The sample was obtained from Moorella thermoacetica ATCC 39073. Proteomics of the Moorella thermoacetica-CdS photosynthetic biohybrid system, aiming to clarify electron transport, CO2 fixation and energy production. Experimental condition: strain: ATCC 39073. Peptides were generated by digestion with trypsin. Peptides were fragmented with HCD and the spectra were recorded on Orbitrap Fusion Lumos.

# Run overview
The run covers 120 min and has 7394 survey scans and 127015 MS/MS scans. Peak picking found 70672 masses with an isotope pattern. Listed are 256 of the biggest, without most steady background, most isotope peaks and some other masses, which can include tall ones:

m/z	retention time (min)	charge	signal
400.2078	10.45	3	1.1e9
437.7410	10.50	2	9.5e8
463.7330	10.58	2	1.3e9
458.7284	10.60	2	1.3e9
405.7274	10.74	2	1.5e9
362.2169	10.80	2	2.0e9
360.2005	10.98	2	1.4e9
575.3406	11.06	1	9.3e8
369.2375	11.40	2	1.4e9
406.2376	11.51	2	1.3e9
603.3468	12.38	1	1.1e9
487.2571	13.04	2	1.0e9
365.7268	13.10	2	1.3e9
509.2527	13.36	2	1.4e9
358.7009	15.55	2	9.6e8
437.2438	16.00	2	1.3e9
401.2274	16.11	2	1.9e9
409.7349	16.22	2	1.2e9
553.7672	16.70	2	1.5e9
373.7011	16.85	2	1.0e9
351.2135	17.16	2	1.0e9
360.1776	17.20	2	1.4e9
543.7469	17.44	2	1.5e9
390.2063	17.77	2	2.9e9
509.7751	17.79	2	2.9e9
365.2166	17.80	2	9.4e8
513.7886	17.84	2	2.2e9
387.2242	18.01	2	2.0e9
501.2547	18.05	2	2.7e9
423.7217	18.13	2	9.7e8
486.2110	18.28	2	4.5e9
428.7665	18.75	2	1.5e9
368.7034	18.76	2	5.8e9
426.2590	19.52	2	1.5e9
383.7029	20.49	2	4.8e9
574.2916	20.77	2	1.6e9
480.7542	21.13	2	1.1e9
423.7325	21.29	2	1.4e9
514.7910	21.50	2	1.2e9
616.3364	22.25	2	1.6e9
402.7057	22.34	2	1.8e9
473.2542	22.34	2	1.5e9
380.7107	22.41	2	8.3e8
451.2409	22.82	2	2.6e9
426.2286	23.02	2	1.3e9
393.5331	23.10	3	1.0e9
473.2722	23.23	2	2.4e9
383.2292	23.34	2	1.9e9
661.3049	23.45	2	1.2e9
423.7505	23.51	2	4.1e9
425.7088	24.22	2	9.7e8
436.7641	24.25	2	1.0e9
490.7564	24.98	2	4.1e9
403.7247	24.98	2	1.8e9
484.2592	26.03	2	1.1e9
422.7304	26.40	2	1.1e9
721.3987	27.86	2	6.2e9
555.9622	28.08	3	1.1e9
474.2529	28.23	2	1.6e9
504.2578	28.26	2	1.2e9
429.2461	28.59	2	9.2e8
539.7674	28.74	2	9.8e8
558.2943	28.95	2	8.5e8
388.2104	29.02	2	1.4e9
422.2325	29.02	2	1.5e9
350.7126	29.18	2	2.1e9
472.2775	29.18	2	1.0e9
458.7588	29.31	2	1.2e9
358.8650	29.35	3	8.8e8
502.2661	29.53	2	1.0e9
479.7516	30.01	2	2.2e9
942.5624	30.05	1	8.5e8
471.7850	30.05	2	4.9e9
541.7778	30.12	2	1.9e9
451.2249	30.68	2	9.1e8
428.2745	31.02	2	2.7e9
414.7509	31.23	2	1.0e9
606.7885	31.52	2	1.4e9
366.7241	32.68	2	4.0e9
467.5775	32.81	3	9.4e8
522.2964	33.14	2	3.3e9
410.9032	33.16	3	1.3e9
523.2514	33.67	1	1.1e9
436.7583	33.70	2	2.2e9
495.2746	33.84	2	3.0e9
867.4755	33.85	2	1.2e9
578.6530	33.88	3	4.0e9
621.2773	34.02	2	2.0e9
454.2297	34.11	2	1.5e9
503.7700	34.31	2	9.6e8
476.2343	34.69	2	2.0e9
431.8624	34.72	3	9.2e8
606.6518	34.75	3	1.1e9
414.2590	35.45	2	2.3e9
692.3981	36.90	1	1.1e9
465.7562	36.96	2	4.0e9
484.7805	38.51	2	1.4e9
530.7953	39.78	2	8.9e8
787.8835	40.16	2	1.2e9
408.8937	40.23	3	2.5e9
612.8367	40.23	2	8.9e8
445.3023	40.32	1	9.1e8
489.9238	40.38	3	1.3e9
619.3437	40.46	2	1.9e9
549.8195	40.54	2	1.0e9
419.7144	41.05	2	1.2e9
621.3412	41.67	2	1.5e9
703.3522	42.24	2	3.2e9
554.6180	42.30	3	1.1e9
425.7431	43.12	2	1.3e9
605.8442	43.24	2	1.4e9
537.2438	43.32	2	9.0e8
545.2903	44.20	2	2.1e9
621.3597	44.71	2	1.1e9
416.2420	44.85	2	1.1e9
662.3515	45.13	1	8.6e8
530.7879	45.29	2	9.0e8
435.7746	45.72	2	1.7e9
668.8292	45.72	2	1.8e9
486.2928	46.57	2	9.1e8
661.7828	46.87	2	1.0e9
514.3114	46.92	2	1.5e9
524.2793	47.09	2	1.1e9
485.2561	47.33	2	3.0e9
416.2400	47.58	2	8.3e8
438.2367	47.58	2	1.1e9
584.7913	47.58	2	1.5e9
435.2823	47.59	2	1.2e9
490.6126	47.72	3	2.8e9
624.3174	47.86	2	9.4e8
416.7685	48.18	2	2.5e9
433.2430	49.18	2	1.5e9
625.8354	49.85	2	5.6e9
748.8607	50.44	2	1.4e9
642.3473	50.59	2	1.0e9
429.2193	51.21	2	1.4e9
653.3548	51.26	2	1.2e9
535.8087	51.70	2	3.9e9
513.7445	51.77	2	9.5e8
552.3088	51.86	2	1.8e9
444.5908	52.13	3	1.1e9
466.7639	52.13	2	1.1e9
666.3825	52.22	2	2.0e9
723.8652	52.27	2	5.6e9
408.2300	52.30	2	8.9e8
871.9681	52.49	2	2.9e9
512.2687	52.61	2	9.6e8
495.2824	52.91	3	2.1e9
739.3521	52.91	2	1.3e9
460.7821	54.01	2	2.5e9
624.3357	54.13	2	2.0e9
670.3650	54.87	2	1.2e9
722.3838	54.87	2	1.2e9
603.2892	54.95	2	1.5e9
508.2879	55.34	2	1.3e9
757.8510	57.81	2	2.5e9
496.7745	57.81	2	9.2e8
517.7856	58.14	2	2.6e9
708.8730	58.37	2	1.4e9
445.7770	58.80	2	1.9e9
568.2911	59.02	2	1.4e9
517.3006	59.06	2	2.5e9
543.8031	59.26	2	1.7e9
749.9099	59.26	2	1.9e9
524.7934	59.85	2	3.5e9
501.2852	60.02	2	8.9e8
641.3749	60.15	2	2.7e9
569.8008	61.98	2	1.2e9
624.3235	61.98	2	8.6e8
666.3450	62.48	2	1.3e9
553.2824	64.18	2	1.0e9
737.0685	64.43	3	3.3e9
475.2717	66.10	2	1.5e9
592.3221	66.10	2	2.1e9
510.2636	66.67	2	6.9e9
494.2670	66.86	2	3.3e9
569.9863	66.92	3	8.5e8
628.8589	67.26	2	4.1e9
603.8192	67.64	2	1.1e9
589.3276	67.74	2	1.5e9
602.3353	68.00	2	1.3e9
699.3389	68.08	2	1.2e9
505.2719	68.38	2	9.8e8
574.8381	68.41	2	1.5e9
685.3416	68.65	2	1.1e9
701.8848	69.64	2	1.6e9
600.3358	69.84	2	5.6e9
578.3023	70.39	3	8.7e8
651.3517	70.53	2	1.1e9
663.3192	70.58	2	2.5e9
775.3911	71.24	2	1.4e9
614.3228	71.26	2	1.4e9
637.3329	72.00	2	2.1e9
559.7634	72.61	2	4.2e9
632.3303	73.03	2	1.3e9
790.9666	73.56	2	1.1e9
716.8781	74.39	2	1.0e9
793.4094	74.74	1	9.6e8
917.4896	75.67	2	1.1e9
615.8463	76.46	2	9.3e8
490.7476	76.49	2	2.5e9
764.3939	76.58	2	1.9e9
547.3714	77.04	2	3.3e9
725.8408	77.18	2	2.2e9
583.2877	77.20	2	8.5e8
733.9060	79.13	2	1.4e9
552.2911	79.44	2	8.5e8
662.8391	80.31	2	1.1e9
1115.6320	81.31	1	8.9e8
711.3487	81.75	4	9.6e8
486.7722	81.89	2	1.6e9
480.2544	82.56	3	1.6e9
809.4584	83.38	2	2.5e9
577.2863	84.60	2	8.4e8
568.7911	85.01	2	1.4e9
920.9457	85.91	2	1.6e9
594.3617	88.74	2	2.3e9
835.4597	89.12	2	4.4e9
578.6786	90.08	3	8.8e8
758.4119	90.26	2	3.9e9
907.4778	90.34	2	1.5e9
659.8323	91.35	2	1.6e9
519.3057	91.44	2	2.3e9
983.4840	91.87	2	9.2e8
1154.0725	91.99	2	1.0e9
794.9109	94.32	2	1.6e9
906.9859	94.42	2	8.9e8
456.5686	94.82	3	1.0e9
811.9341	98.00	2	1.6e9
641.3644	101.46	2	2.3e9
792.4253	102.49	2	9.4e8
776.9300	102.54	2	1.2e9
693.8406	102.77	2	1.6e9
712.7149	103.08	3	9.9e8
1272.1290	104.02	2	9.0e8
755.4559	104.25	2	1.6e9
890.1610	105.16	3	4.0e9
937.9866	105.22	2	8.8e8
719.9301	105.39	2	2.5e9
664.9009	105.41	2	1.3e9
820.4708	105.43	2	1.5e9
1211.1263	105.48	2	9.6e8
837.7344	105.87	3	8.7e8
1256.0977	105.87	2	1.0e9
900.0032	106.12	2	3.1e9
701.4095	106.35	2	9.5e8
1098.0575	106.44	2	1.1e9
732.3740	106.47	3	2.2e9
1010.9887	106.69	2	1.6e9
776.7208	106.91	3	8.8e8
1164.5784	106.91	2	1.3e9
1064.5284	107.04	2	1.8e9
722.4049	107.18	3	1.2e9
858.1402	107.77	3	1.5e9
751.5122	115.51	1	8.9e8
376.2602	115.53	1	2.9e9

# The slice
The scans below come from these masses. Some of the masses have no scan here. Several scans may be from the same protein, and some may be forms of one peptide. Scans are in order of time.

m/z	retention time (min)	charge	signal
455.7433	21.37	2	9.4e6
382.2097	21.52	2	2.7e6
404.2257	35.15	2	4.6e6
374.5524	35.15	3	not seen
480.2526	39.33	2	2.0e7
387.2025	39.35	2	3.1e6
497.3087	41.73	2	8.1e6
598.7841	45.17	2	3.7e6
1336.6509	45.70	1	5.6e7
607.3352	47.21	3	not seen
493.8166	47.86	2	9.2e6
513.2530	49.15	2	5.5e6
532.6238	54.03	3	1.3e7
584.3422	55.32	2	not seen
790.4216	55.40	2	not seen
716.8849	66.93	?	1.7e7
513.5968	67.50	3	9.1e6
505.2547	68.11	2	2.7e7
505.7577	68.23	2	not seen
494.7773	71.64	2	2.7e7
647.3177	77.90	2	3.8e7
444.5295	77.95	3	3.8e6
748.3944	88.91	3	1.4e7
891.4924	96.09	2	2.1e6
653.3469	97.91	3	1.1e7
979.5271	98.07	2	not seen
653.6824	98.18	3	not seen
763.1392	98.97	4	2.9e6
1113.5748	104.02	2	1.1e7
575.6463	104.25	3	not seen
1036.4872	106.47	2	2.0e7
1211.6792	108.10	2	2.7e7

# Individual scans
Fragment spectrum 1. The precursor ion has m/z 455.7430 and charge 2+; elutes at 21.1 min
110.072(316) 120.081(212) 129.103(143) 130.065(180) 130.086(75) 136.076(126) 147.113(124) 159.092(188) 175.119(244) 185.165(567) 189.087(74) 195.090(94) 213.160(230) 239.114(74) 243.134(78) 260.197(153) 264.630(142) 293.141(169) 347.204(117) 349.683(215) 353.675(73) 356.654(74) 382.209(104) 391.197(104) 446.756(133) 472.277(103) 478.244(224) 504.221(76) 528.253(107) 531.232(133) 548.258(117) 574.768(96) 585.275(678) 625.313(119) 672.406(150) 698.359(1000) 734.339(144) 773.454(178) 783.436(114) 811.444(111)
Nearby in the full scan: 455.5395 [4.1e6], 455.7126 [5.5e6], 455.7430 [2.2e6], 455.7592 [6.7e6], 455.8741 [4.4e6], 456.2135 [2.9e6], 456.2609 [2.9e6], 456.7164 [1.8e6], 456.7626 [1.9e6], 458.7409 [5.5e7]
Possible identities: {"FPGHPDLK": "fairly high, 90%"}
Ions assigned: immonium H (110.07) | immonium F (120.08) | y1-H2O (129.10) | y1-NH3 (130.09) | y1 (147.11) | y2 (260.20) | y7++ (382.21) | y4 (472.28)

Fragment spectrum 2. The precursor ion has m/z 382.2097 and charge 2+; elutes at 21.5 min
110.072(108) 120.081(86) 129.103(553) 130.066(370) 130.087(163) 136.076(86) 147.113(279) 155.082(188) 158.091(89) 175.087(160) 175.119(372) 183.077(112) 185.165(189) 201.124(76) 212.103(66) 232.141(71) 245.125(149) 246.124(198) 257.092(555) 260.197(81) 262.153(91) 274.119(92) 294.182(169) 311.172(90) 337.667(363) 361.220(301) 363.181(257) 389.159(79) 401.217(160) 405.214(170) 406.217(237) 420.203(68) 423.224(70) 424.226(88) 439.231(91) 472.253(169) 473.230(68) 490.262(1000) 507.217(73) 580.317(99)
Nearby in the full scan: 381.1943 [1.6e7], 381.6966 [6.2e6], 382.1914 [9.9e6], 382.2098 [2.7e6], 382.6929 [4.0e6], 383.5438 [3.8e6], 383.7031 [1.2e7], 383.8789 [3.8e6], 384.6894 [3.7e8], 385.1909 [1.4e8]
Possible identities: {"PGHPDLK": "very low, 35%", "something unlisted": "medium, 65%"}
Ions assigned: immonium H (110.07) | y1-H2O (129.10) | y1-NH3 (130.09) | y1 (147.11) | b2 (155.08) | y2 (260.20)

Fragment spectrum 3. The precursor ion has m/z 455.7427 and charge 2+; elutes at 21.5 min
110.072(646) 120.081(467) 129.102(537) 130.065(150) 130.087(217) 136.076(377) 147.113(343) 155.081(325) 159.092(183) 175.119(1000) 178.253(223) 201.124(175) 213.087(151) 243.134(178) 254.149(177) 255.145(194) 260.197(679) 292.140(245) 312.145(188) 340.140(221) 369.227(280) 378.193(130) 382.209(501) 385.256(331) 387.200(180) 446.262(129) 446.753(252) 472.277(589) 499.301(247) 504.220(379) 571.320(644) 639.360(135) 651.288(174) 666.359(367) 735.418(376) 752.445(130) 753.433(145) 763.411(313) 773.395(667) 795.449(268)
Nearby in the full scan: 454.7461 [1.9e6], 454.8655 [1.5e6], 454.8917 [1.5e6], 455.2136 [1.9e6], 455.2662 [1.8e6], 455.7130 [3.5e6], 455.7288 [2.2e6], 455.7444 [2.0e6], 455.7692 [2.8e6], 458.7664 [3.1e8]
The same precursor as scan 1 and at about the same time. Shared peaks include that scan's y1, y2, y4 and y7++.
Possible identities: {"FPGHPDLK": "high, 99%"}
Ions assigned: immonium H (110.07) | immonium F (120.08) | y1-H2O (129.10) | y1-NH3 (130.09) | y1 (147.11) | y2 (260.20) | internal PGH (292.14) | y7++ (382.21) | y4 (472.28) | internal PGHPD (504.22) | b6 (651.29) | y6 (666.36) | y7 (763.41)

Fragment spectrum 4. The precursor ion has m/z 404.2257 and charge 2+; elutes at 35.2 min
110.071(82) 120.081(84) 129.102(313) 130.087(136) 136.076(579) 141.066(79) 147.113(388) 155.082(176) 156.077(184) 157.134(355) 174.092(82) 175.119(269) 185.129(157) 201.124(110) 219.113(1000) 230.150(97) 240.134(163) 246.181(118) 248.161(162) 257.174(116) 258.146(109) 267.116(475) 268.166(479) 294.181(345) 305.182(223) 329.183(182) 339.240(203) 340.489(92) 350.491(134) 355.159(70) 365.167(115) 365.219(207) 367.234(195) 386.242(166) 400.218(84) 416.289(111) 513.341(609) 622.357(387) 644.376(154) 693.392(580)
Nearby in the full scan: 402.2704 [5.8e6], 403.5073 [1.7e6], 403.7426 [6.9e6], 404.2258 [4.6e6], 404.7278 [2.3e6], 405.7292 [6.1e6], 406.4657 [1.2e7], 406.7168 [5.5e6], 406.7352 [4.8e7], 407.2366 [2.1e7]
Possible identities: {"YMPGLVK": "high, 99%"}
Ions assigned: y1-H2O (129.10) | y1-NH3 (130.09) | immonium Y (136.08) | y1 (147.11) | y2 (246.18) | y5++ (257.17) | a2 (267.12) | internal PGL (268.17) | internal PGLV (367.23) | y4 (416.29) | y5 (513.34) | y6 (644.38)
Another precursor seems to contribute: IAGSLAFK (2+, m/z 403.74): b2 (185.13) | y2 (294.18) | b4 (329.18) | y3 (365.22) | y6 (622.36) | y7 (693.39)

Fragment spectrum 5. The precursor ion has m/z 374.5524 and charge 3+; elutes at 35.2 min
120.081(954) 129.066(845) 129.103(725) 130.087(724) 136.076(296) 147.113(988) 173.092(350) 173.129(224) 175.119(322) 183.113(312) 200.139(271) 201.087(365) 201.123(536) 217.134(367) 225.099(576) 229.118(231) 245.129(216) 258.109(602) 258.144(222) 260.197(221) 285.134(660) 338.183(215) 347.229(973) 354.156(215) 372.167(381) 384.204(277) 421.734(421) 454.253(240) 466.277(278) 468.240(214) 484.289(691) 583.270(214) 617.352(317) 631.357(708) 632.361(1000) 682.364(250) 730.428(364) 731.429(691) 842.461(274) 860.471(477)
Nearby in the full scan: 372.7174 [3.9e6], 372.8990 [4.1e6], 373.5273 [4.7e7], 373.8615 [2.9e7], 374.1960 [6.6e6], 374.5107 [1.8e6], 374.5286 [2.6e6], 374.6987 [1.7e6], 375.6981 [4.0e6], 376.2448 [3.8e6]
Possible identities: {"VEFKNGSVIK isolated at M+1": "fairly high, 85%", "something unlisted": "very low, 15%"}
Ions assigned: immonium F (120.08) | y1-H2O (129.10) | y1-NH3 (130.09) | y1 (147.11) | a2 (201.12) | b2 (229.12) | y2 (260.20)
Another precursor seems to contribute: MGAEVFHSLK (3+, m/z 373.53): y3 (347.23) | y4 (484.29) | y5 (631.36) | y6 (730.43)

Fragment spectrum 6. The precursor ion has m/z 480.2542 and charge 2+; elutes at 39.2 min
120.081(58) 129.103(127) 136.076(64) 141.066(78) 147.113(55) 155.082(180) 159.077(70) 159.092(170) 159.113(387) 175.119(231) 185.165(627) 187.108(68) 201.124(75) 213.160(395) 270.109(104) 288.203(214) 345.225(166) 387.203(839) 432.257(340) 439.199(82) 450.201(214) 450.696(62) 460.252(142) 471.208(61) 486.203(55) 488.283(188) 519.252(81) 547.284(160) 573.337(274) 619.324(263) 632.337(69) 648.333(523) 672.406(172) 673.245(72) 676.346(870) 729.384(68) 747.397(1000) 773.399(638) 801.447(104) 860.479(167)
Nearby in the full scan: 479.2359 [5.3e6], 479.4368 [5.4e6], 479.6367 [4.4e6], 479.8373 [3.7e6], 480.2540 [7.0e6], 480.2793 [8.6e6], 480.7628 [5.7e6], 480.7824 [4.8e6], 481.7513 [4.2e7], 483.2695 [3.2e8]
Possible identities: {"SVPGMAEIR": "high, 99%"}
Ions assigned: a2 (159.11) | y1 (175.12) | b2 (187.11) | y2 (288.20) | y7++ (387.20) | internal PGMAE (486.20) | y4 (488.28) | y5 (619.32) | y6 (676.35) | y7 (773.40)

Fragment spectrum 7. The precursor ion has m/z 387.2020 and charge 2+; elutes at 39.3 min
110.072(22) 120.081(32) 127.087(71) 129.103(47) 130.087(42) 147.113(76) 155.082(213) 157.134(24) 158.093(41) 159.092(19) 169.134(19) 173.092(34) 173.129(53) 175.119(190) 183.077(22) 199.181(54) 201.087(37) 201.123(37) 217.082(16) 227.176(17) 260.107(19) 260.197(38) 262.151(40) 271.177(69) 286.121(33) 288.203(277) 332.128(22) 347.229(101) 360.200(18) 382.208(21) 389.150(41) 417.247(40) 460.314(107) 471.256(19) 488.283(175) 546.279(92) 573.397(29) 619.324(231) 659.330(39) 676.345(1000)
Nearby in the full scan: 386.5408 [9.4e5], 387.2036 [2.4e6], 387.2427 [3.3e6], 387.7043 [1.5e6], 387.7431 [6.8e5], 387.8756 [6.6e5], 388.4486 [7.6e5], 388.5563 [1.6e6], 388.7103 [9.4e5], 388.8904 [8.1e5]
Relative to scan 6, this peptide measures about 186.10 Da lighter. The two peak together, so the shorter may have broken off the longer in the ion source. The peaks in common include scan 6's y1, y2, y4, y5 and y6.
Possible identities: {"PGMAEIR": "high, 99%"}
Ions assigned: a2 (127.09) | b2 (155.08) | y1-NH3 (158.09) | internal AE-CO (173.09) | y1 (175.12) | internal AE-H2O (183.08) | internal AE (201.09) | internal GMA (260.11) | y2-NH3 (271.18) | b3 (286.12) | y2 (288.20) | internal MAE (332.13) | internal GMAE (389.15) | y3 (417.25) | y4-NH3 (471.26) | y4 (488.28) | y5 (619.32) | y6 (676.35)

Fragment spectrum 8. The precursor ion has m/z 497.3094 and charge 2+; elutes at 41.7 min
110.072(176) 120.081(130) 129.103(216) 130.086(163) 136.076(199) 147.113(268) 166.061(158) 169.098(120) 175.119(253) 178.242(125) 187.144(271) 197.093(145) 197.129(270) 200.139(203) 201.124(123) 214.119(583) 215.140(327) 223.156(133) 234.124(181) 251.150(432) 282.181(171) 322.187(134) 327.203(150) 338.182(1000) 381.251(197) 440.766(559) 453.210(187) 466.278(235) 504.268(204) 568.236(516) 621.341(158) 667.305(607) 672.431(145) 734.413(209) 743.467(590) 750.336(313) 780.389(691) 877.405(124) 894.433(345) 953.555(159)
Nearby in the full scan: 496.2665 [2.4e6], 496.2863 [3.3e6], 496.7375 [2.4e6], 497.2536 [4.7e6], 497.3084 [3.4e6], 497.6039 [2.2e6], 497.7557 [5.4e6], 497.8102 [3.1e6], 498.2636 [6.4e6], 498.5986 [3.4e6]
Possible identities: {"LHAIEGLLK": "high, 99%"}
Ions assigned: immonium H (110.07) | y1-H2O (129.10) | y1-NH3 (130.09) | y1 (147.11) | a2 (223.16) | b2 (251.15) | b3 (322.19) | y8++ (440.77) | b6 (621.34) | y6 (672.43) | b7 (734.41) | y7 (743.47)
Another precursor seems to contribute: VNLVDDYR (2+, m/z 497.25): y1 (175.12) | b2 (214.12) | b3 (327.20) | y2 (338.18) | y3 (453.21) | y4 (568.24) | y5 (667.31) | y6 (780.39) | y7 (894.43)

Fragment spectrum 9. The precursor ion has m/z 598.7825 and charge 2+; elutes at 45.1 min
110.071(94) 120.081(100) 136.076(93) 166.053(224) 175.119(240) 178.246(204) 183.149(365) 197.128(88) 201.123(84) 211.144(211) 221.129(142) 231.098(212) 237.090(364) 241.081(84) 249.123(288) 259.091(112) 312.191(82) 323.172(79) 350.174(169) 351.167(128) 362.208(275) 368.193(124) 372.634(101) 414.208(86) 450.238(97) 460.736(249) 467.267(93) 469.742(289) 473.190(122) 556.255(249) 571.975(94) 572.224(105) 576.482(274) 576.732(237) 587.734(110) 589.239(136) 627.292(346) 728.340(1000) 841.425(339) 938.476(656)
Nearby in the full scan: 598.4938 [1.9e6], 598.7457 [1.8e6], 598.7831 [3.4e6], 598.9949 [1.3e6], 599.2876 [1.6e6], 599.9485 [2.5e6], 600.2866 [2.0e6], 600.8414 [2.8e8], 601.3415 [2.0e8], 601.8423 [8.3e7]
Possible identities: {"EEPLTASMYR": "high, 99%"}
Ions assigned: immonium Y (136.08) | y1 (175.12) | internal PL-CO (183.15) | internal PL (211.14) | a2 (231.10) | b2-H2O (241.08) | b2 (259.09) | internal PLT (312.19) | y8-H2O++ (460.74) | y8++ (469.74) | y4 (556.26) | y5 (627.29) | b7 (728.34) | y7 (841.43) | y8 (938.48)

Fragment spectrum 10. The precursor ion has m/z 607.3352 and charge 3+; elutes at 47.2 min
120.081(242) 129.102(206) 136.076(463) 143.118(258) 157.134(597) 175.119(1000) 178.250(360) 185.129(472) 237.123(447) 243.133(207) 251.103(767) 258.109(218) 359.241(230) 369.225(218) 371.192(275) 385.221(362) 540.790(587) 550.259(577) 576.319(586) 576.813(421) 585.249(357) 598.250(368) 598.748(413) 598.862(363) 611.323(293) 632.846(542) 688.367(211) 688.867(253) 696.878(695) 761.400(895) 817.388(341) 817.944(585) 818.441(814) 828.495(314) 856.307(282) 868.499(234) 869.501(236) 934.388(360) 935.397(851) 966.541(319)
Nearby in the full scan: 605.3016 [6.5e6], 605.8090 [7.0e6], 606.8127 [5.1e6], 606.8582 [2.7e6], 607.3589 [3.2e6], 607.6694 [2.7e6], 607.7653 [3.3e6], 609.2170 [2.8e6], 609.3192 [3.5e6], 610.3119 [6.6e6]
Possible identities: {"ALLEQLAGQQRPPAGNR isolated at M+1": "fairly high, 90%"}
Ions assigned: a2 (157.13) | y1 (175.12) | b2 (185.13) | internal LEQ (371.19) | y10++ (540.79) | y6 (611.32) | y12++ (632.85) | y13-NH3++ (688.37) | y13-NH3++ M+1 (688.87) | y13++ (696.88) | y14++ (761.40) | y15++ (817.94) | y15++ M+1 (818.44)

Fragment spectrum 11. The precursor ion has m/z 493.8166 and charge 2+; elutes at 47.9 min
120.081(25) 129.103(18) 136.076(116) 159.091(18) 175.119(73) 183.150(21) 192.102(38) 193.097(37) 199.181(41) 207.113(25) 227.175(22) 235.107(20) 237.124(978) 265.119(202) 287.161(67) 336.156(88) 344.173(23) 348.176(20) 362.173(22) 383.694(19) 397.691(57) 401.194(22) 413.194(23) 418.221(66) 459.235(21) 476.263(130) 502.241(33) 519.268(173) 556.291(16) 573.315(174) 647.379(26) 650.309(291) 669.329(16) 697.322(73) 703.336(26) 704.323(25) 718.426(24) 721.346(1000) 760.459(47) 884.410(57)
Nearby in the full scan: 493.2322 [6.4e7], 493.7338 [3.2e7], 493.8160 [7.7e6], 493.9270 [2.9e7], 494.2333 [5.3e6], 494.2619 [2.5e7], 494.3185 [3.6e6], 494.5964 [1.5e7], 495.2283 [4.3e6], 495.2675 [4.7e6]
Possible identities: {"ILLTTLNAK": "fairly high, 90%"}
Ions assigned: y1-H2O (129.10) | a2 (199.18) | b2 (227.18) | y6 (647.38) | y7 (760.46)
Another precursor seems to contribute: TYAMTGWR (2+, m/z 493.23): y1 (175.12) | b2 (265.12) | b3 (336.16) | y3 (418.22) | y4 (519.27) | y5 (650.31) | y6 (721.35) | y7 (884.41)

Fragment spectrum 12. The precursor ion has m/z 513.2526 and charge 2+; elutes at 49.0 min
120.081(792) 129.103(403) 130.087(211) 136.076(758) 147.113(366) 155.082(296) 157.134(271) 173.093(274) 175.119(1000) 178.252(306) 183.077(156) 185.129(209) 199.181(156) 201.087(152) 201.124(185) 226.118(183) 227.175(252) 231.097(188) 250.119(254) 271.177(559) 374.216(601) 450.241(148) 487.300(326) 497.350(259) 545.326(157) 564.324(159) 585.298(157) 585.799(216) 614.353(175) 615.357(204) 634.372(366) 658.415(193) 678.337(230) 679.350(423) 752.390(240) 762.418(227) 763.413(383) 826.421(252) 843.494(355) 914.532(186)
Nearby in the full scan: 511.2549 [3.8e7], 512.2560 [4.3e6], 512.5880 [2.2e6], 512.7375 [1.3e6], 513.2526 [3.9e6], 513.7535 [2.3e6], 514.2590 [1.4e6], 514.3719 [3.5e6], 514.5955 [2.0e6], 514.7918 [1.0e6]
Possible identities: {"EAFDLM(ox)GVK": "high, 99%"}
Ions assigned: immonium F (120.08) | y1-H2O (129.10) | y1-NH3 (130.09) | y1 (147.11) | a2 (173.09) | b2-H2O (183.08) | b2 (201.09) | y4 (450.24) | y6-CH4SO (614.35) | y6 (678.34)

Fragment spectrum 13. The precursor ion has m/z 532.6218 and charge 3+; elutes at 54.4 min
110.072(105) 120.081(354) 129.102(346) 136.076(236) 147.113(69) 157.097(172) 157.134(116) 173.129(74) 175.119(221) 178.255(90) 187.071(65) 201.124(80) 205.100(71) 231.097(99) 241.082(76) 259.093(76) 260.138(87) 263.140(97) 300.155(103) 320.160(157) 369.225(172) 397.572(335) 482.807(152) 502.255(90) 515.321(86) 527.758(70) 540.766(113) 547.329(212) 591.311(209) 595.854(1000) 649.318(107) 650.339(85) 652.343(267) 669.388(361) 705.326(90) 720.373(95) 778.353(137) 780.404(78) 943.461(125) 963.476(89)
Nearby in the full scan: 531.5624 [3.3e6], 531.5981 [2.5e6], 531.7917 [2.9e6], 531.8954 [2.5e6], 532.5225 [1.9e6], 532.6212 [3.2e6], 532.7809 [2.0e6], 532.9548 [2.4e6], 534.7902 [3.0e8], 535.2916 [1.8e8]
Possible identities: {"GVVFLHYQPGEPPR": "fairly high, 90%", "EEFPEVIRPVQPR": "very low, 5%"}
More than one sequence is compatible with the scan.
Ions assigned for the leading candidate: immonium H (110.07) | immonium F (120.08) | a2 (129.10) | immonium Y (136.08) | b2 (157.10) | y1 (175.12) | y3 (369.23) | y9++ (540.77) | y6 (652.34) | y12++ (720.37) | y7 (780.40) | y8 (943.46)

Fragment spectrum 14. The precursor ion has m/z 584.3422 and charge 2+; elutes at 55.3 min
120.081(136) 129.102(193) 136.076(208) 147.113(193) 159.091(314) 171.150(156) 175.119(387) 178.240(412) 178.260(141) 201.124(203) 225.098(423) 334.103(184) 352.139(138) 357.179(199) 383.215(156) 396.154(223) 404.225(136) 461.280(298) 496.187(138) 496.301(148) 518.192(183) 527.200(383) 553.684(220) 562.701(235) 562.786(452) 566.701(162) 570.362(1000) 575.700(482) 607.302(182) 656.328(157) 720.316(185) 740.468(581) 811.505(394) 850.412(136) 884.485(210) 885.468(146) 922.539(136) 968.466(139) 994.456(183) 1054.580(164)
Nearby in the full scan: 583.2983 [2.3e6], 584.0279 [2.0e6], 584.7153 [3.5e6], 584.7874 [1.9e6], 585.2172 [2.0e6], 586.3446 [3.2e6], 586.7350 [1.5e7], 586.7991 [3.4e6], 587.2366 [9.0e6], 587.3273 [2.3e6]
Possible identities: {"LDQAGLPGVGLK": "fairly high, 90%"}
Ions assigned: y1-H2O (129.10) | y1 (147.11) | a2 (201.12) | b3 (357.18) | y6 (570.36) | y8 (740.47) | y9 (811.51) | y10-NH3 (922.54)

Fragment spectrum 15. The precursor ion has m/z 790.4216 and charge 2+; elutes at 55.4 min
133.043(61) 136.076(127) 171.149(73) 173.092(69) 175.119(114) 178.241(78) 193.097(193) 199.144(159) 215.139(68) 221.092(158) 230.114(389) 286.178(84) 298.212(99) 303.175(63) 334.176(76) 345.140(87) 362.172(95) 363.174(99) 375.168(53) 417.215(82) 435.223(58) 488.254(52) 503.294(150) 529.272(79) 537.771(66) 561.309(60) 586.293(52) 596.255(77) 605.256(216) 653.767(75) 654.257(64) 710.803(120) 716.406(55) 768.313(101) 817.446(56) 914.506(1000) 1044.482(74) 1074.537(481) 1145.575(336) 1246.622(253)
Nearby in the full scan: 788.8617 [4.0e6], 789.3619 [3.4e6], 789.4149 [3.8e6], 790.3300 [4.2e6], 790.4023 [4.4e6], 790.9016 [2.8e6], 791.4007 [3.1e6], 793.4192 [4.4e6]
Possible identities: no reliable match
Some peaks fit a peptide that may have been co-isolated: GYLTAC(cam)PTNVGTGLR (2+, m/z 790.40): y1 (175.12) | b2 (221.09) | b3 (334.18) | b4 (435.22) | y5 (503.29) | y7 (716.41) | y9 (914.51) | y10 (1074.54) | y11 (1145.58) | y12 (1246.62)

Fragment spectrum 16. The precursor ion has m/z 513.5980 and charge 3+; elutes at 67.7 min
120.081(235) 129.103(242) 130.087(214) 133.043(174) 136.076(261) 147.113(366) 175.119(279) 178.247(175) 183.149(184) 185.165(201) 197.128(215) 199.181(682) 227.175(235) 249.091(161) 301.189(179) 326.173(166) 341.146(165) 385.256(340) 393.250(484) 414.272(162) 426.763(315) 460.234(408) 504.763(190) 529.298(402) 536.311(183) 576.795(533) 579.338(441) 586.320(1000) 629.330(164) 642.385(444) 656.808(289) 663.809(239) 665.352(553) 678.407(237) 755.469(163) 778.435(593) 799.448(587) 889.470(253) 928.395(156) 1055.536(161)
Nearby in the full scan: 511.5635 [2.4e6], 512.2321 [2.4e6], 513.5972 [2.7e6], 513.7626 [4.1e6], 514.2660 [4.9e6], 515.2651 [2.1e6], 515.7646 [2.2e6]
Possible identities: {"ILC(cam)PDDFVGHPLR": "high, 99%"}
Ions assigned: immonium F (120.08) | immonium C(cam) (133.04) | y1 (175.12) | a2 (199.18) | b2 (227.18) | y3 (385.26) | y10++ (576.80) | y5 (579.34) | y11++ (656.81) | y6 (678.41) | y9 (1055.54)

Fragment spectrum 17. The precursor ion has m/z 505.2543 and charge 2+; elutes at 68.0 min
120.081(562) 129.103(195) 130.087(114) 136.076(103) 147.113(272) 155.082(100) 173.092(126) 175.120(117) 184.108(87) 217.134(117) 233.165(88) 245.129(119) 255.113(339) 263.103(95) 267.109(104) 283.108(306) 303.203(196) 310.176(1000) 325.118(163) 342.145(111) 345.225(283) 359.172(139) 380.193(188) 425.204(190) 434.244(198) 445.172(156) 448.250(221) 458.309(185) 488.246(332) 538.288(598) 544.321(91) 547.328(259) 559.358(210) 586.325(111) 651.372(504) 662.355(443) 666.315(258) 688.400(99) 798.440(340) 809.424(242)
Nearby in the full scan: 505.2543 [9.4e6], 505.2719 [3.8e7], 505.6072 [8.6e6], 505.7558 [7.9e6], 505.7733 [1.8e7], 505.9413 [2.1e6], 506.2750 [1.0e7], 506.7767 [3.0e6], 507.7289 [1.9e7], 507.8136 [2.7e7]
Relative to scan 12, this peptide measures about 16.00 Da lighter. Recurring here: scan 12's y1. Shifted by that mass: scan 12's y4 to 434.24, y6 to 662.36.
Possible identities: {"EAFDLMGVK": "high, 99%"}
Ions assigned: immonium F (120.08) | y1-H2O (129.10) | y1-NH3 (130.09) | y1 (147.11) | a2 (173.09) | y3 (303.20) | y4 (434.24) | b4-H2O (445.17) | y5 (547.33) | y6 (662.36) | y7 (809.42)
Another precursor seems to contribute: EHLLFGEETLAVR (3+, m/z 505.27): y1 (175.12) | b2 (267.11) | y3 (345.23) | b3 (380.19) | y4 (458.31) | y5 (559.36) | y6 (688.40)

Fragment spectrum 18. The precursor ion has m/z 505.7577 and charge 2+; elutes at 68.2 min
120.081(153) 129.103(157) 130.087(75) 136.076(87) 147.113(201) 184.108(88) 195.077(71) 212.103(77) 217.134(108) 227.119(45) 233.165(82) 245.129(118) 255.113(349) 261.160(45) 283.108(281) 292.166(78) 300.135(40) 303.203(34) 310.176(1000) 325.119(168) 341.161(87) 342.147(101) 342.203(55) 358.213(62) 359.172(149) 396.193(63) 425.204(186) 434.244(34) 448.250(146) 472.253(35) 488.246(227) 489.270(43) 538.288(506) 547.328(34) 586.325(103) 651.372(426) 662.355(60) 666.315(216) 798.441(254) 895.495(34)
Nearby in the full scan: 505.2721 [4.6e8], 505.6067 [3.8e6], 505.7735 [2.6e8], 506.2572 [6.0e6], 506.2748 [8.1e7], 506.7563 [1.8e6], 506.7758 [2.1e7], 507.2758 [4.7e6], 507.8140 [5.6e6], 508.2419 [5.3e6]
Possible identities: {"EAFDLMGVK isolated at M+1": "fairly high, 90%"}
Ions assigned: immonium F (120.08) | y1-H2O (129.10) | y1-NH3 (130.09) | y1 (147.11) | y3 (303.20) | y4 (434.24) | y5 (547.33) | y6 (662.36)

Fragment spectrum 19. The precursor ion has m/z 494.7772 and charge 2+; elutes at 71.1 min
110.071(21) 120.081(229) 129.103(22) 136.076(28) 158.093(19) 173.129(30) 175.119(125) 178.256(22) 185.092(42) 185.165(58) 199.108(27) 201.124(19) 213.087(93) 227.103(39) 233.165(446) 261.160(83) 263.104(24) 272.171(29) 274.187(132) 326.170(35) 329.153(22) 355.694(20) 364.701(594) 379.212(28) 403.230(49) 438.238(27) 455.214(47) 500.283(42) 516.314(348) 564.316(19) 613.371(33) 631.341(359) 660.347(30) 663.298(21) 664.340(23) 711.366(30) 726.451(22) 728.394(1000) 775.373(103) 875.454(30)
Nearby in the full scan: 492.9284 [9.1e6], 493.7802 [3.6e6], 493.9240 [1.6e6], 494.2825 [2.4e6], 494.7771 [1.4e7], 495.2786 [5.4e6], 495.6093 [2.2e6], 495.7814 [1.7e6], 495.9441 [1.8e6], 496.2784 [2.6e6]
Possible identities: {"LFPDLEVR": "high, 99%"}
Ions assigned: immonium F (120.08) | y1-NH3 (158.09) | y1 (175.12) | internal PD-CO (185.09) | internal PD (213.09) | a2 (233.17) | b2 (261.16) | y2 (274.19) | internal PDL (326.17) | y6-H2O++ (355.69) | y6++ (364.70) | y3 (403.23) | y7++ (438.24) | internal PDLE (455.21) | y4 (516.31) | y5 (631.34) | y6-NH3 (711.37) | y6 (728.39)

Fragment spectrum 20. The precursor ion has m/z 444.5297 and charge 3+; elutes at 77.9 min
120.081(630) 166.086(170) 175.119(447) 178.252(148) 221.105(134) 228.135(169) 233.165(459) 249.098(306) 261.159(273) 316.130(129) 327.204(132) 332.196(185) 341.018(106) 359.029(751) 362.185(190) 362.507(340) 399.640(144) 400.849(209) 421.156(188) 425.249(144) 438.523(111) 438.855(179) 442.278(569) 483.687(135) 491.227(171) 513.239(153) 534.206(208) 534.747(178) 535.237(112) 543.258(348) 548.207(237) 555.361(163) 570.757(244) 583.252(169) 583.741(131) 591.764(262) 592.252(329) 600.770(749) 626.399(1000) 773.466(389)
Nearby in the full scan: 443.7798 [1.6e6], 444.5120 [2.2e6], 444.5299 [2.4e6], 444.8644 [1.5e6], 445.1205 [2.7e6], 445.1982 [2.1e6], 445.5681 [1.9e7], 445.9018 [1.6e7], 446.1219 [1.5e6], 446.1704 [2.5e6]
Possible identities: {"MDNFIQELQR + a calcium ion in place of two protons (+37.947 Da) (site open)": "very low, 35%", "something unlisted": "medium, 65%"}
Ions assigned: immonium F (120.08) | y1 (175.12) | y8+++ (362.51) | y9+++ (400.85) | parent-H2O+++ (438.52) | parent-NH3+++ (438.86) | y8-NH3++ (534.75) | y8++ (543.26) | y4 (583.25) | y9-H2O++ (591.76) | y9-NH3++ (592.25) | y9++ (600.77)

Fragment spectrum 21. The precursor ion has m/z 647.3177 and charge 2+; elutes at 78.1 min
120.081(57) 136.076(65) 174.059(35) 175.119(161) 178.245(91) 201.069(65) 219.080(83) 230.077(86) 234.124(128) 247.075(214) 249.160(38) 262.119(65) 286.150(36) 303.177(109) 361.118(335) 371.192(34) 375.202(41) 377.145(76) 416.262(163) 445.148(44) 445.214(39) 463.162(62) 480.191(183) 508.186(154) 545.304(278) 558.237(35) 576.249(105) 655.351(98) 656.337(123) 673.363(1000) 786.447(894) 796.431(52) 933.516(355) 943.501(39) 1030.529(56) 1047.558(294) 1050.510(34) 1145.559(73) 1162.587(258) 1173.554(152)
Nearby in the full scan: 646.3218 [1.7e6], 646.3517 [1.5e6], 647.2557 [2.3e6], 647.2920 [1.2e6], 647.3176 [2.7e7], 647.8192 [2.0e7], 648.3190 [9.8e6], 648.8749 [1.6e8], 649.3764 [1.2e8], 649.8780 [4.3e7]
Possible identities: {"MDNFIQELQR": "high, 99%"}
Ions assigned: immonium F (120.08) | y1 (175.12) | a2 (219.08) | internal DN (230.08) | internal NF-CO (234.12) | b2 (247.08) | internal NF (262.12) | y2-NH3 (286.15) | y2 (303.18) | b3 (361.12) | internal IQE (371.19) | internal NFI (375.20) | internal DNF (377.15) | y3 (416.26) | a4 (480.19) | b4 (508.19) | y4 (545.30) | y5-H2O (655.35) | y5-NH3 (656.34) | y5 (673.36) | y6 (786.45) | y7 (933.52) | y8-NH3 (1030.53) | y8 (1047.56) | y9-NH3 (1145.56) | y9 (1162.59)

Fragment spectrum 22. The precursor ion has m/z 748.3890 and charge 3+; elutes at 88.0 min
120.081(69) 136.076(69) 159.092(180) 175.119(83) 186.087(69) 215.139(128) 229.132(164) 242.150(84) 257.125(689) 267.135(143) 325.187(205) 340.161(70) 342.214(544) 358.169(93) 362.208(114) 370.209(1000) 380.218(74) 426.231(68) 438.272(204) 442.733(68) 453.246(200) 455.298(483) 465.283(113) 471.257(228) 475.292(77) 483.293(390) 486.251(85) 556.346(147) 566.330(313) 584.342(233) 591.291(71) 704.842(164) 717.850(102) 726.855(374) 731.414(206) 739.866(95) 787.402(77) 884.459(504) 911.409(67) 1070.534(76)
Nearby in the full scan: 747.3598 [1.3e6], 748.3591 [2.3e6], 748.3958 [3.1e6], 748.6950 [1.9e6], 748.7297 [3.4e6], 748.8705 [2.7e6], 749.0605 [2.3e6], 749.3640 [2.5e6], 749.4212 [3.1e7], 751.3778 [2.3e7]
Possible identities: {"QHPEVPSLTALWPAANVQER": "fairly high, 90%"}
Ions assigned: immonium W (159.09) | y1 (175.12) | y8++ (442.73) | b9-H2O++ (486.25) | b5 (591.29) | y7 (787.40) | y8 (884.46) | y9 (1070.53)

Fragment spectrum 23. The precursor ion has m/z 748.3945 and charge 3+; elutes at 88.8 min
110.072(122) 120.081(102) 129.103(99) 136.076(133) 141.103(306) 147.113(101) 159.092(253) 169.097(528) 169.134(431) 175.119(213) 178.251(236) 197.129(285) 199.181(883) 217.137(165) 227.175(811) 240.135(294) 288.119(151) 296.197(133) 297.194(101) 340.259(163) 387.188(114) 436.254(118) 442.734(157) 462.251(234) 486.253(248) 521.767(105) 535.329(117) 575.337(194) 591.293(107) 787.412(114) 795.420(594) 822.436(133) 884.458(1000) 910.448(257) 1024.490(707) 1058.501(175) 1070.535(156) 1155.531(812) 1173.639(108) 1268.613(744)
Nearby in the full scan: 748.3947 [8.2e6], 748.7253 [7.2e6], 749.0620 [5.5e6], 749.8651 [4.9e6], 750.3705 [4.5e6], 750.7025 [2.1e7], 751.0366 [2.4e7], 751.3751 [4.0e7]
Same precursor as scan 22. Recurring here: scan 22's b5, y1, y7, y8, y8++ and y9.
Possible identities: {"QHPEVPSLTALWPAANVQER": "fairly high, 90%"}
Ions assigned: immonium H (110.07) | immonium W (159.09) | y1 (175.12) | internal PAA (240.14) | y8++ (442.73) | b9-H2O++ (486.25) | b10-H2O++ (521.77) | b5 (591.29) | y7 (787.41) | y8 (884.46) | y9 (1070.54) | b11 (1173.64)

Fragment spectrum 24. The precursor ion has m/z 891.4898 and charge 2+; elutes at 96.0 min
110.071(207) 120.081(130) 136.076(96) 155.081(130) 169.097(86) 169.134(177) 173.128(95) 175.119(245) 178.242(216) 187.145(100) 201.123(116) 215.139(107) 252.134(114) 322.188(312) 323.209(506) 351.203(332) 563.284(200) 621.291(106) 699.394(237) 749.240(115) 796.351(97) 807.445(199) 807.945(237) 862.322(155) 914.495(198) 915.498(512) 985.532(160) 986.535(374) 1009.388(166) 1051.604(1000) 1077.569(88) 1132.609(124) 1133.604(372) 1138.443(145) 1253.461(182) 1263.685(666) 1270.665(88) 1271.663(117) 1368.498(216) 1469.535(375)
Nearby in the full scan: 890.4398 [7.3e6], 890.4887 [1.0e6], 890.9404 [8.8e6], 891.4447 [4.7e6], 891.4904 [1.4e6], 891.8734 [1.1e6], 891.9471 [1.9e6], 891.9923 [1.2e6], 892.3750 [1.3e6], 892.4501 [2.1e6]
Possible identities: {"PAPGPVPDPAAIPGLAWR": "fairly high, 85%", "something unlisted": "very low, 15%"}
Ions assigned: b2 (169.10) | y1 (175.12) | internal PGP (252.13) | internal PGPV (351.20) | internal PGPVPD (563.28) | y6 (699.39) | y16++ (807.45) | y16++ M+1 (807.95) | y10 (1051.60) | y12 (1263.69)

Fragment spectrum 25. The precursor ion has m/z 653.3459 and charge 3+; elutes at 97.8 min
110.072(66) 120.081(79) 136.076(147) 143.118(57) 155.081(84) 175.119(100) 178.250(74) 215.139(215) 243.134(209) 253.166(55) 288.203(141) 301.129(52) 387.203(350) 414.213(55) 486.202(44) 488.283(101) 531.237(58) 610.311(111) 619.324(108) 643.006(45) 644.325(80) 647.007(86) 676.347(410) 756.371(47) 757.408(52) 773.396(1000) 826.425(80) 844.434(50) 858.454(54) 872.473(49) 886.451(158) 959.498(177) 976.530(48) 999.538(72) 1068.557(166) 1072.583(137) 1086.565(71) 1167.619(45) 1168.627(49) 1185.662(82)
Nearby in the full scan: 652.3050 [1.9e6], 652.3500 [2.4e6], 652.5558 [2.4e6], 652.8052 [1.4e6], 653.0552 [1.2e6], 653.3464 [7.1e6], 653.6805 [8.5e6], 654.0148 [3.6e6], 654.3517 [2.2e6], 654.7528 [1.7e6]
Relative to scan 6, this peptide measures about 998.52 Da heavier. Shared peaks include that scan's y1, y2, y4, y5, y6, y7 and y7++.
Possible identities: {"IEMVYHLLSVPGMAEIR": "high, 99%"}
Ions assigned: immonium H (110.07) | immonium Y (136.08) | internal PG (155.08) | y1 (175.12) | a2 (215.14) | b2 (243.13) | y2 (288.20) | internal YH (301.13) | y7++ (387.20) | internal YHL (414.21) | internal PGMAE (486.20) | y4 (488.28) | internal MVYH (531.24) | y5 (619.32) | y6 (676.35) | y7-NH3 (756.37) | y7 (773.40) | y15++ (858.45) | y8 (872.47) | b7 (886.45) | y9 (959.50) | b8 (999.54) | b9-H2O (1068.56) | y10 (1072.58) | b9 (1086.57) | b10-H2O (1167.62) | b10-H2O M+1 (1168.63) | y11 (1185.66)

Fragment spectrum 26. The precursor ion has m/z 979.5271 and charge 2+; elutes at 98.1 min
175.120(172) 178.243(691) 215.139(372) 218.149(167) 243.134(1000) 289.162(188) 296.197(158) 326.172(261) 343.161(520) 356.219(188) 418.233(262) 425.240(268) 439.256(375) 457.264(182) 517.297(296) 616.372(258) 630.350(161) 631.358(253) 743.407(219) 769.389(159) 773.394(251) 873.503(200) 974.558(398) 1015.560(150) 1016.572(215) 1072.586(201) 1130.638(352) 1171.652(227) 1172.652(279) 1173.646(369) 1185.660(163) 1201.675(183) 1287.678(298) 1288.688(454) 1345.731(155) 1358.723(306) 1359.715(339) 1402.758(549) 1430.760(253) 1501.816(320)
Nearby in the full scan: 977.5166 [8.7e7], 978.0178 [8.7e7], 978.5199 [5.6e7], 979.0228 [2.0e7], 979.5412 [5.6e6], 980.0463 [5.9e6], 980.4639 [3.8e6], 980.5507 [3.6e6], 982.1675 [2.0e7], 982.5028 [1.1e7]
Same neutral mass as scan 25, in a different charge state and at about the same time. Shared peaks include that scan's b2, y1, y7, y10 and y11.
Possible identities: {"IEMVYHLLSVPGMAEIR": "low, 50%", "something unlisted": "low, 50%"}
Ions assigned: y1 (175.12) | a2 (215.14) | b2 (243.13) | y13++ (743.41) | y7 (773.39) | y10 (1072.59) | y11 (1185.66)

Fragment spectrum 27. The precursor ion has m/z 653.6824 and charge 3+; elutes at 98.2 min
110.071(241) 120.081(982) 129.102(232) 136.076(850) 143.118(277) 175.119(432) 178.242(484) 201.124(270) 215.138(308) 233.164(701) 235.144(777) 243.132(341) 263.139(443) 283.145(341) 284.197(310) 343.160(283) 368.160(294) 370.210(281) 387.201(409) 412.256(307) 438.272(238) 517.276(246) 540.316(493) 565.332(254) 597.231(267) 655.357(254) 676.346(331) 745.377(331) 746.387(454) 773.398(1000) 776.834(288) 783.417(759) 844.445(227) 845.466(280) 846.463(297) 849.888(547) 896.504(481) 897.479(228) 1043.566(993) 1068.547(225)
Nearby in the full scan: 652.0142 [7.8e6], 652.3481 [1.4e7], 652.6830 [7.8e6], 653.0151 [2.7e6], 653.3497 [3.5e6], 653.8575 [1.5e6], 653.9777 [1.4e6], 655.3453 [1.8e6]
Possible identities: {"IEMVYHLLSVPGMAEIR isolated at M+1": "medium, 75%", "something unlisted": "very low, 25%"}
Ions assigned: immonium H (110.07) | immonium Y (136.08) | y1 (175.12) | a2 (215.14) | b2 (243.13) | y7++ (387.20) | y6 (676.35) | y7 (773.40) | b9-H2O (1068.55)

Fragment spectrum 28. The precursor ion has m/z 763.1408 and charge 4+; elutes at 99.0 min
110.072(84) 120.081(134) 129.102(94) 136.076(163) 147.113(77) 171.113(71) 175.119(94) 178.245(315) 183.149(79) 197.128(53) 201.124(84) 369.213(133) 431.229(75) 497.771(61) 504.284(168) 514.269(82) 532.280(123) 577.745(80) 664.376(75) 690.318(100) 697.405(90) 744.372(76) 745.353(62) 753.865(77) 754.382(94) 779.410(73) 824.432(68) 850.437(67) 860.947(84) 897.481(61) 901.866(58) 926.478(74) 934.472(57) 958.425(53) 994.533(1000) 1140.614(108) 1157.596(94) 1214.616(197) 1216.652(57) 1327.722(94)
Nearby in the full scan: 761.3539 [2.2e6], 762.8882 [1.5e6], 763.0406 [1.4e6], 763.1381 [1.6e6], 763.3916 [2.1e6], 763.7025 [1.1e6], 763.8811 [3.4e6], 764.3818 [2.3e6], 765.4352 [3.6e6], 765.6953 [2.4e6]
Possible identities: {"DLPHTFILDEFTINDHPEHIAAAIYR isolated at M+1": "fairly high, 90%"}
Ions assigned: immonium H (110.07) | immonium F (120.08) | immonium Y (136.08) | y1 (175.12) | a2 (201.12) | y6 (664.38) | y13-NH3++ (745.35) | y13++ (753.87) | b7 (824.43) | y15++ (860.95) | y8-NH3 (897.48) | y16++ (934.47) | y10 (1140.61)

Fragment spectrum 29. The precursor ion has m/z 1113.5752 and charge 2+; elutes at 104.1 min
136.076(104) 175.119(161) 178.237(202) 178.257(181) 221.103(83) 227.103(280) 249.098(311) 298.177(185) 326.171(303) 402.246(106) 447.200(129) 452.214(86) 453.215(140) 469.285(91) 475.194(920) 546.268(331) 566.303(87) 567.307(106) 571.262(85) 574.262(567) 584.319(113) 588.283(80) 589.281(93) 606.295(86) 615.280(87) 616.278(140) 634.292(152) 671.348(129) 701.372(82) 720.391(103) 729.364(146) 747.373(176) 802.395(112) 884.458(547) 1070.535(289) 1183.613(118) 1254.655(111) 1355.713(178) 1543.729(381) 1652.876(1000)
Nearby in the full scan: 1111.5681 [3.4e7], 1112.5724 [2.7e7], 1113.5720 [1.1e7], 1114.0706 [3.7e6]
Compared with scan 22, the neutral mass is about 17.01 Da lighter. Recurring here: that scan's y1, y8 and y9.
Possible identities: {"(pyro)-QHPEVPSLTALWPAANVQER": "fairly high, 90%"}
Ions assigned: y1 (175.12) | a2 (221.10) | internal PE (227.10) | b2 (249.10) | internal PSL (298.18) | internal PEV (326.17) | a4 (447.20) | b4 (475.19) | a5 (546.27) | b5 (574.26) | b14-NH3++ (747.37) | y8 (884.46) | y9 (1070.54) | y10 (1183.61) | y11 (1254.66) | y12 (1355.71) | y15 (1652.88)

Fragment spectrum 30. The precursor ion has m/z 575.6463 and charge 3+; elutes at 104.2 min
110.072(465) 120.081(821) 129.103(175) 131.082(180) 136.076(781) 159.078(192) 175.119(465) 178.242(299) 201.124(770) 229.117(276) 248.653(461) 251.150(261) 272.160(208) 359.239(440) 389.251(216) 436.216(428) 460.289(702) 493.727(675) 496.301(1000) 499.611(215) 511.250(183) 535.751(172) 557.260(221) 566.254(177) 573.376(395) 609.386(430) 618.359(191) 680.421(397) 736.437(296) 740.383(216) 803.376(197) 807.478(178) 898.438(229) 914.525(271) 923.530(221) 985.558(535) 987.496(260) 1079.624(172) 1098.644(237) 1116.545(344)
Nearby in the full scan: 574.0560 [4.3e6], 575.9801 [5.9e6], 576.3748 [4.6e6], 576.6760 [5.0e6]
Possible identities: {"DLFNHLASFAIHLAR": "high, 99%"}
Ions assigned: immonium H (110.07) | immonium F (120.08) | internal AS-CO (131.08) | internal AS (159.08) | y1 (175.12) | a2 (201.12) | b2 (229.12) | y4++ (248.65) | internal HL (251.15) | internal LAS (272.16) | y3 (359.24) | y4 (496.30) | y13+++ (499.61) | y5 (609.39) | y11++ (618.36) | y6 (680.42) | b6 (740.38) | b8 (898.44) | y8 (914.53) | y9 (985.56) | y10 (1098.64) | b10 (1116.55)

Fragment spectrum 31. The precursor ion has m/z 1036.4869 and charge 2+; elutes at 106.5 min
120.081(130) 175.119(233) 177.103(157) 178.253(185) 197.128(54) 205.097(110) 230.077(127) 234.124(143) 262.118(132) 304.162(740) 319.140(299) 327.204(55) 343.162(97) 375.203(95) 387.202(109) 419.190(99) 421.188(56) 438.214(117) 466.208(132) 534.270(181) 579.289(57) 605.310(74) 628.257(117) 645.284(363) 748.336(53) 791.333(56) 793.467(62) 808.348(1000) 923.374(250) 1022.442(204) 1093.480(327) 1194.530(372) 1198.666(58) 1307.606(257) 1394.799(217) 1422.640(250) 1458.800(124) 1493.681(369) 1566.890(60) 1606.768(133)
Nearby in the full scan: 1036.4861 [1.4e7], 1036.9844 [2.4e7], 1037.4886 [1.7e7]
Possible identities: {"GFNFLADLTAVDYPEDER": "high, 99%"}
Ions assigned: immonium F (120.08) | y1 (175.12) | a2 (177.10) | b2 (205.10) | internal FN-CO (234.12) | internal FN (262.12) | y2 (304.16) | b3 (319.14) | internal NFL (375.20) | y3 (419.19) | a4 (438.21) | b4 (466.21) | b5 (579.29) | y5-NH3 (628.26) | y5 (645.28) | b7-NH3 (748.34) | y6 (808.35) | y7 (923.37) | y8 (1022.44) | y9 (1093.48) | y10 (1194.53) | y11 (1307.61) | y12 (1422.64) | y13 (1493.68) | y14 (1606.77)

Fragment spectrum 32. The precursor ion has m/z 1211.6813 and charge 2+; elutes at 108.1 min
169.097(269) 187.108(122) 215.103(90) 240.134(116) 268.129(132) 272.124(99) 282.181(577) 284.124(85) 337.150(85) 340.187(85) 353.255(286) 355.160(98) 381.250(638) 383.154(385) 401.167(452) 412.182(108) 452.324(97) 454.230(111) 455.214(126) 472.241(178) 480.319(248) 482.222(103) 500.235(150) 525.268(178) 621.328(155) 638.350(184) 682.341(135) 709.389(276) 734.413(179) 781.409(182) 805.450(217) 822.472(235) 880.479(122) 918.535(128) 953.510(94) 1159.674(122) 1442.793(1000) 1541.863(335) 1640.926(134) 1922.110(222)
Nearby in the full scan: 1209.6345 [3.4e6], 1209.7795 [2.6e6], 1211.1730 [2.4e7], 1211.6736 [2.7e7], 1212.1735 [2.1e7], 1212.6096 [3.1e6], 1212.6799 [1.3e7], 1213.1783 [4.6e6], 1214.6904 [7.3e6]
Possible identities: {"EGVDVPALVVPADQLLALMTELK isolated at M+1": "fairly high, 90%"}
Ions assigned: internal PA (169.10) | internal VD-CO (187.11) | internal VD (215.10) | b3-H2O (268.13) | internal GVD (272.12) | internal PAL (282.18) | internal PAD (284.12) | internal VPAL (381.25) | b4-H2O (383.15) | b4 (401.17) | internal PADQ (412.18) | a5 (472.24) | internal PALVV (480.32) | b5-H2O (482.22) | b5 (500.24) | internal PADQL (525.27) | y5 (621.33) | internal PADQLL (638.35) | y6 (734.41) | b8 (781.41) | y7 (805.45) | b9 (880.48) | y8 (918.54) | y10 (1159.67) | y13 (1442.79) | y14 (1541.86) | y15 (1640.93) | y18 (1922.11)

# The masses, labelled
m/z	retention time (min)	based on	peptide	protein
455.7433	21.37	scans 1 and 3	FPGHPDLK	nuoC
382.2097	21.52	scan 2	PGHPDLK (only a guess)	nuoC, if the peptide is right
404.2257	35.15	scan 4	YMPGLVK	Radical SAM (Q2RM07)
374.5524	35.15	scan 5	VEFKNGSVIK isolated at M+1	-
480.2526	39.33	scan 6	SVPGMAEIR	nuoC
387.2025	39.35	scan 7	PGMAEIR	nuoC
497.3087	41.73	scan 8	LHAIEGLLK	Radical SAM (Q2RM07)
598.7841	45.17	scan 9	EEPLTASMYR	Radical SAM (Q2RM07)
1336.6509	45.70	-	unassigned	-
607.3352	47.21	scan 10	ALLEQLAGQQRPPAGNR isolated at M+1	Radical SAM (Q2RM07)
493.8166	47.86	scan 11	ILLTTLNAK	Radical SAM (Q2RM07)
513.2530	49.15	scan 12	EAFDLM(ox)GVK	nuoC
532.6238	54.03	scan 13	GVVFLHYQPGEPPR	4Fe-4S ferredoxin, iron-sulfur binding protein (Q2RIH6)
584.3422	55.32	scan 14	LDQAGLPGVGLK	4Fe-4S ferredoxin, iron-sulfur binding protein (Q2RIH6)
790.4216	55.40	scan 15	unassigned	-
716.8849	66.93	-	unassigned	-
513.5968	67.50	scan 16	ILC(cam)PDDFVGHPLR	nuoC
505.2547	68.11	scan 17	EAFDLMGVK	nuoC
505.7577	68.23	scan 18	EAFDLMGVK isolated at M+1	nuoC
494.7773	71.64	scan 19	LFPDLEVR	nuoC
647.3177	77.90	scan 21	MDNFIQELQR	nuoC
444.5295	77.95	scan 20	MDNFIQELQR plus a calcium ion in place of two protons (+37.947 Da), site not determined (only a guess)	nuoC, if the peptide is right
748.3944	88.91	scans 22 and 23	QHPEVPSLTALWPAANVQER	nuoC
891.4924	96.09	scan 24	PAPGPVPDPAAIPGLAWR	Radical SAM (Q2RM07)
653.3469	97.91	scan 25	IEMVYHLLSVPGMAEIR	nuoC
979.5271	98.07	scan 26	IEMVYHLLSVPGMAEIR (uncertain)	nuoC, if the peptide is right
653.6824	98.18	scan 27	IEMVYHLLSVPGMAEIR isolated at M+1 (uncertain)	nuoC, if the peptide is right
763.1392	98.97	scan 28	DLPHTFILDEFTINDHPEHIAAAIYR isolated at M+1	Radical SAM (Q2RM07)
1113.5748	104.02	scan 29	(pyro)-QHPEVPSLTALWPAANVQER	nuoC
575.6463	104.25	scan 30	DLFNHLASFAIHLAR	Radical SAM (Q2RM07)
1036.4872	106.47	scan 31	GFNFLADLTAVDYPEDER	nuoC
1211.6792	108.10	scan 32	EGVDVPALVVPADQLLALMTELK isolated at M+1	nuoC

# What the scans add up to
- Scans 1, 3, 6, 7, 12, 16, 17, 18, 19, 21, 22, 23, 25, 29, 31 and 32: 11 peptides of NADH-quinone oxidoreductase subunit C (nuoC, Q2RJU5). These scans cover residues 1-41, 45-79, 87-123 and 125-137 of its 148 residues. Scans 2, 20, 26 and 27 may belong here too.
- Scans 4, 8, 9, 10, 11, 24, 28 and 30: 8 peptides of Radical SAM (Moth_0197, Q2RM07). These scans cover residues 3-11, 28-53, 122-148, 154-171, 430-438, 487-501 and 597-603 of its 656 residues.
- Scans 13 and 14: 2 peptides of 4Fe-4S ferredoxin, iron-sulfur binding protein (Moth_1453, Q2RIH6). These scans cover residues 461-472 and 734-747 of its 1067 residues.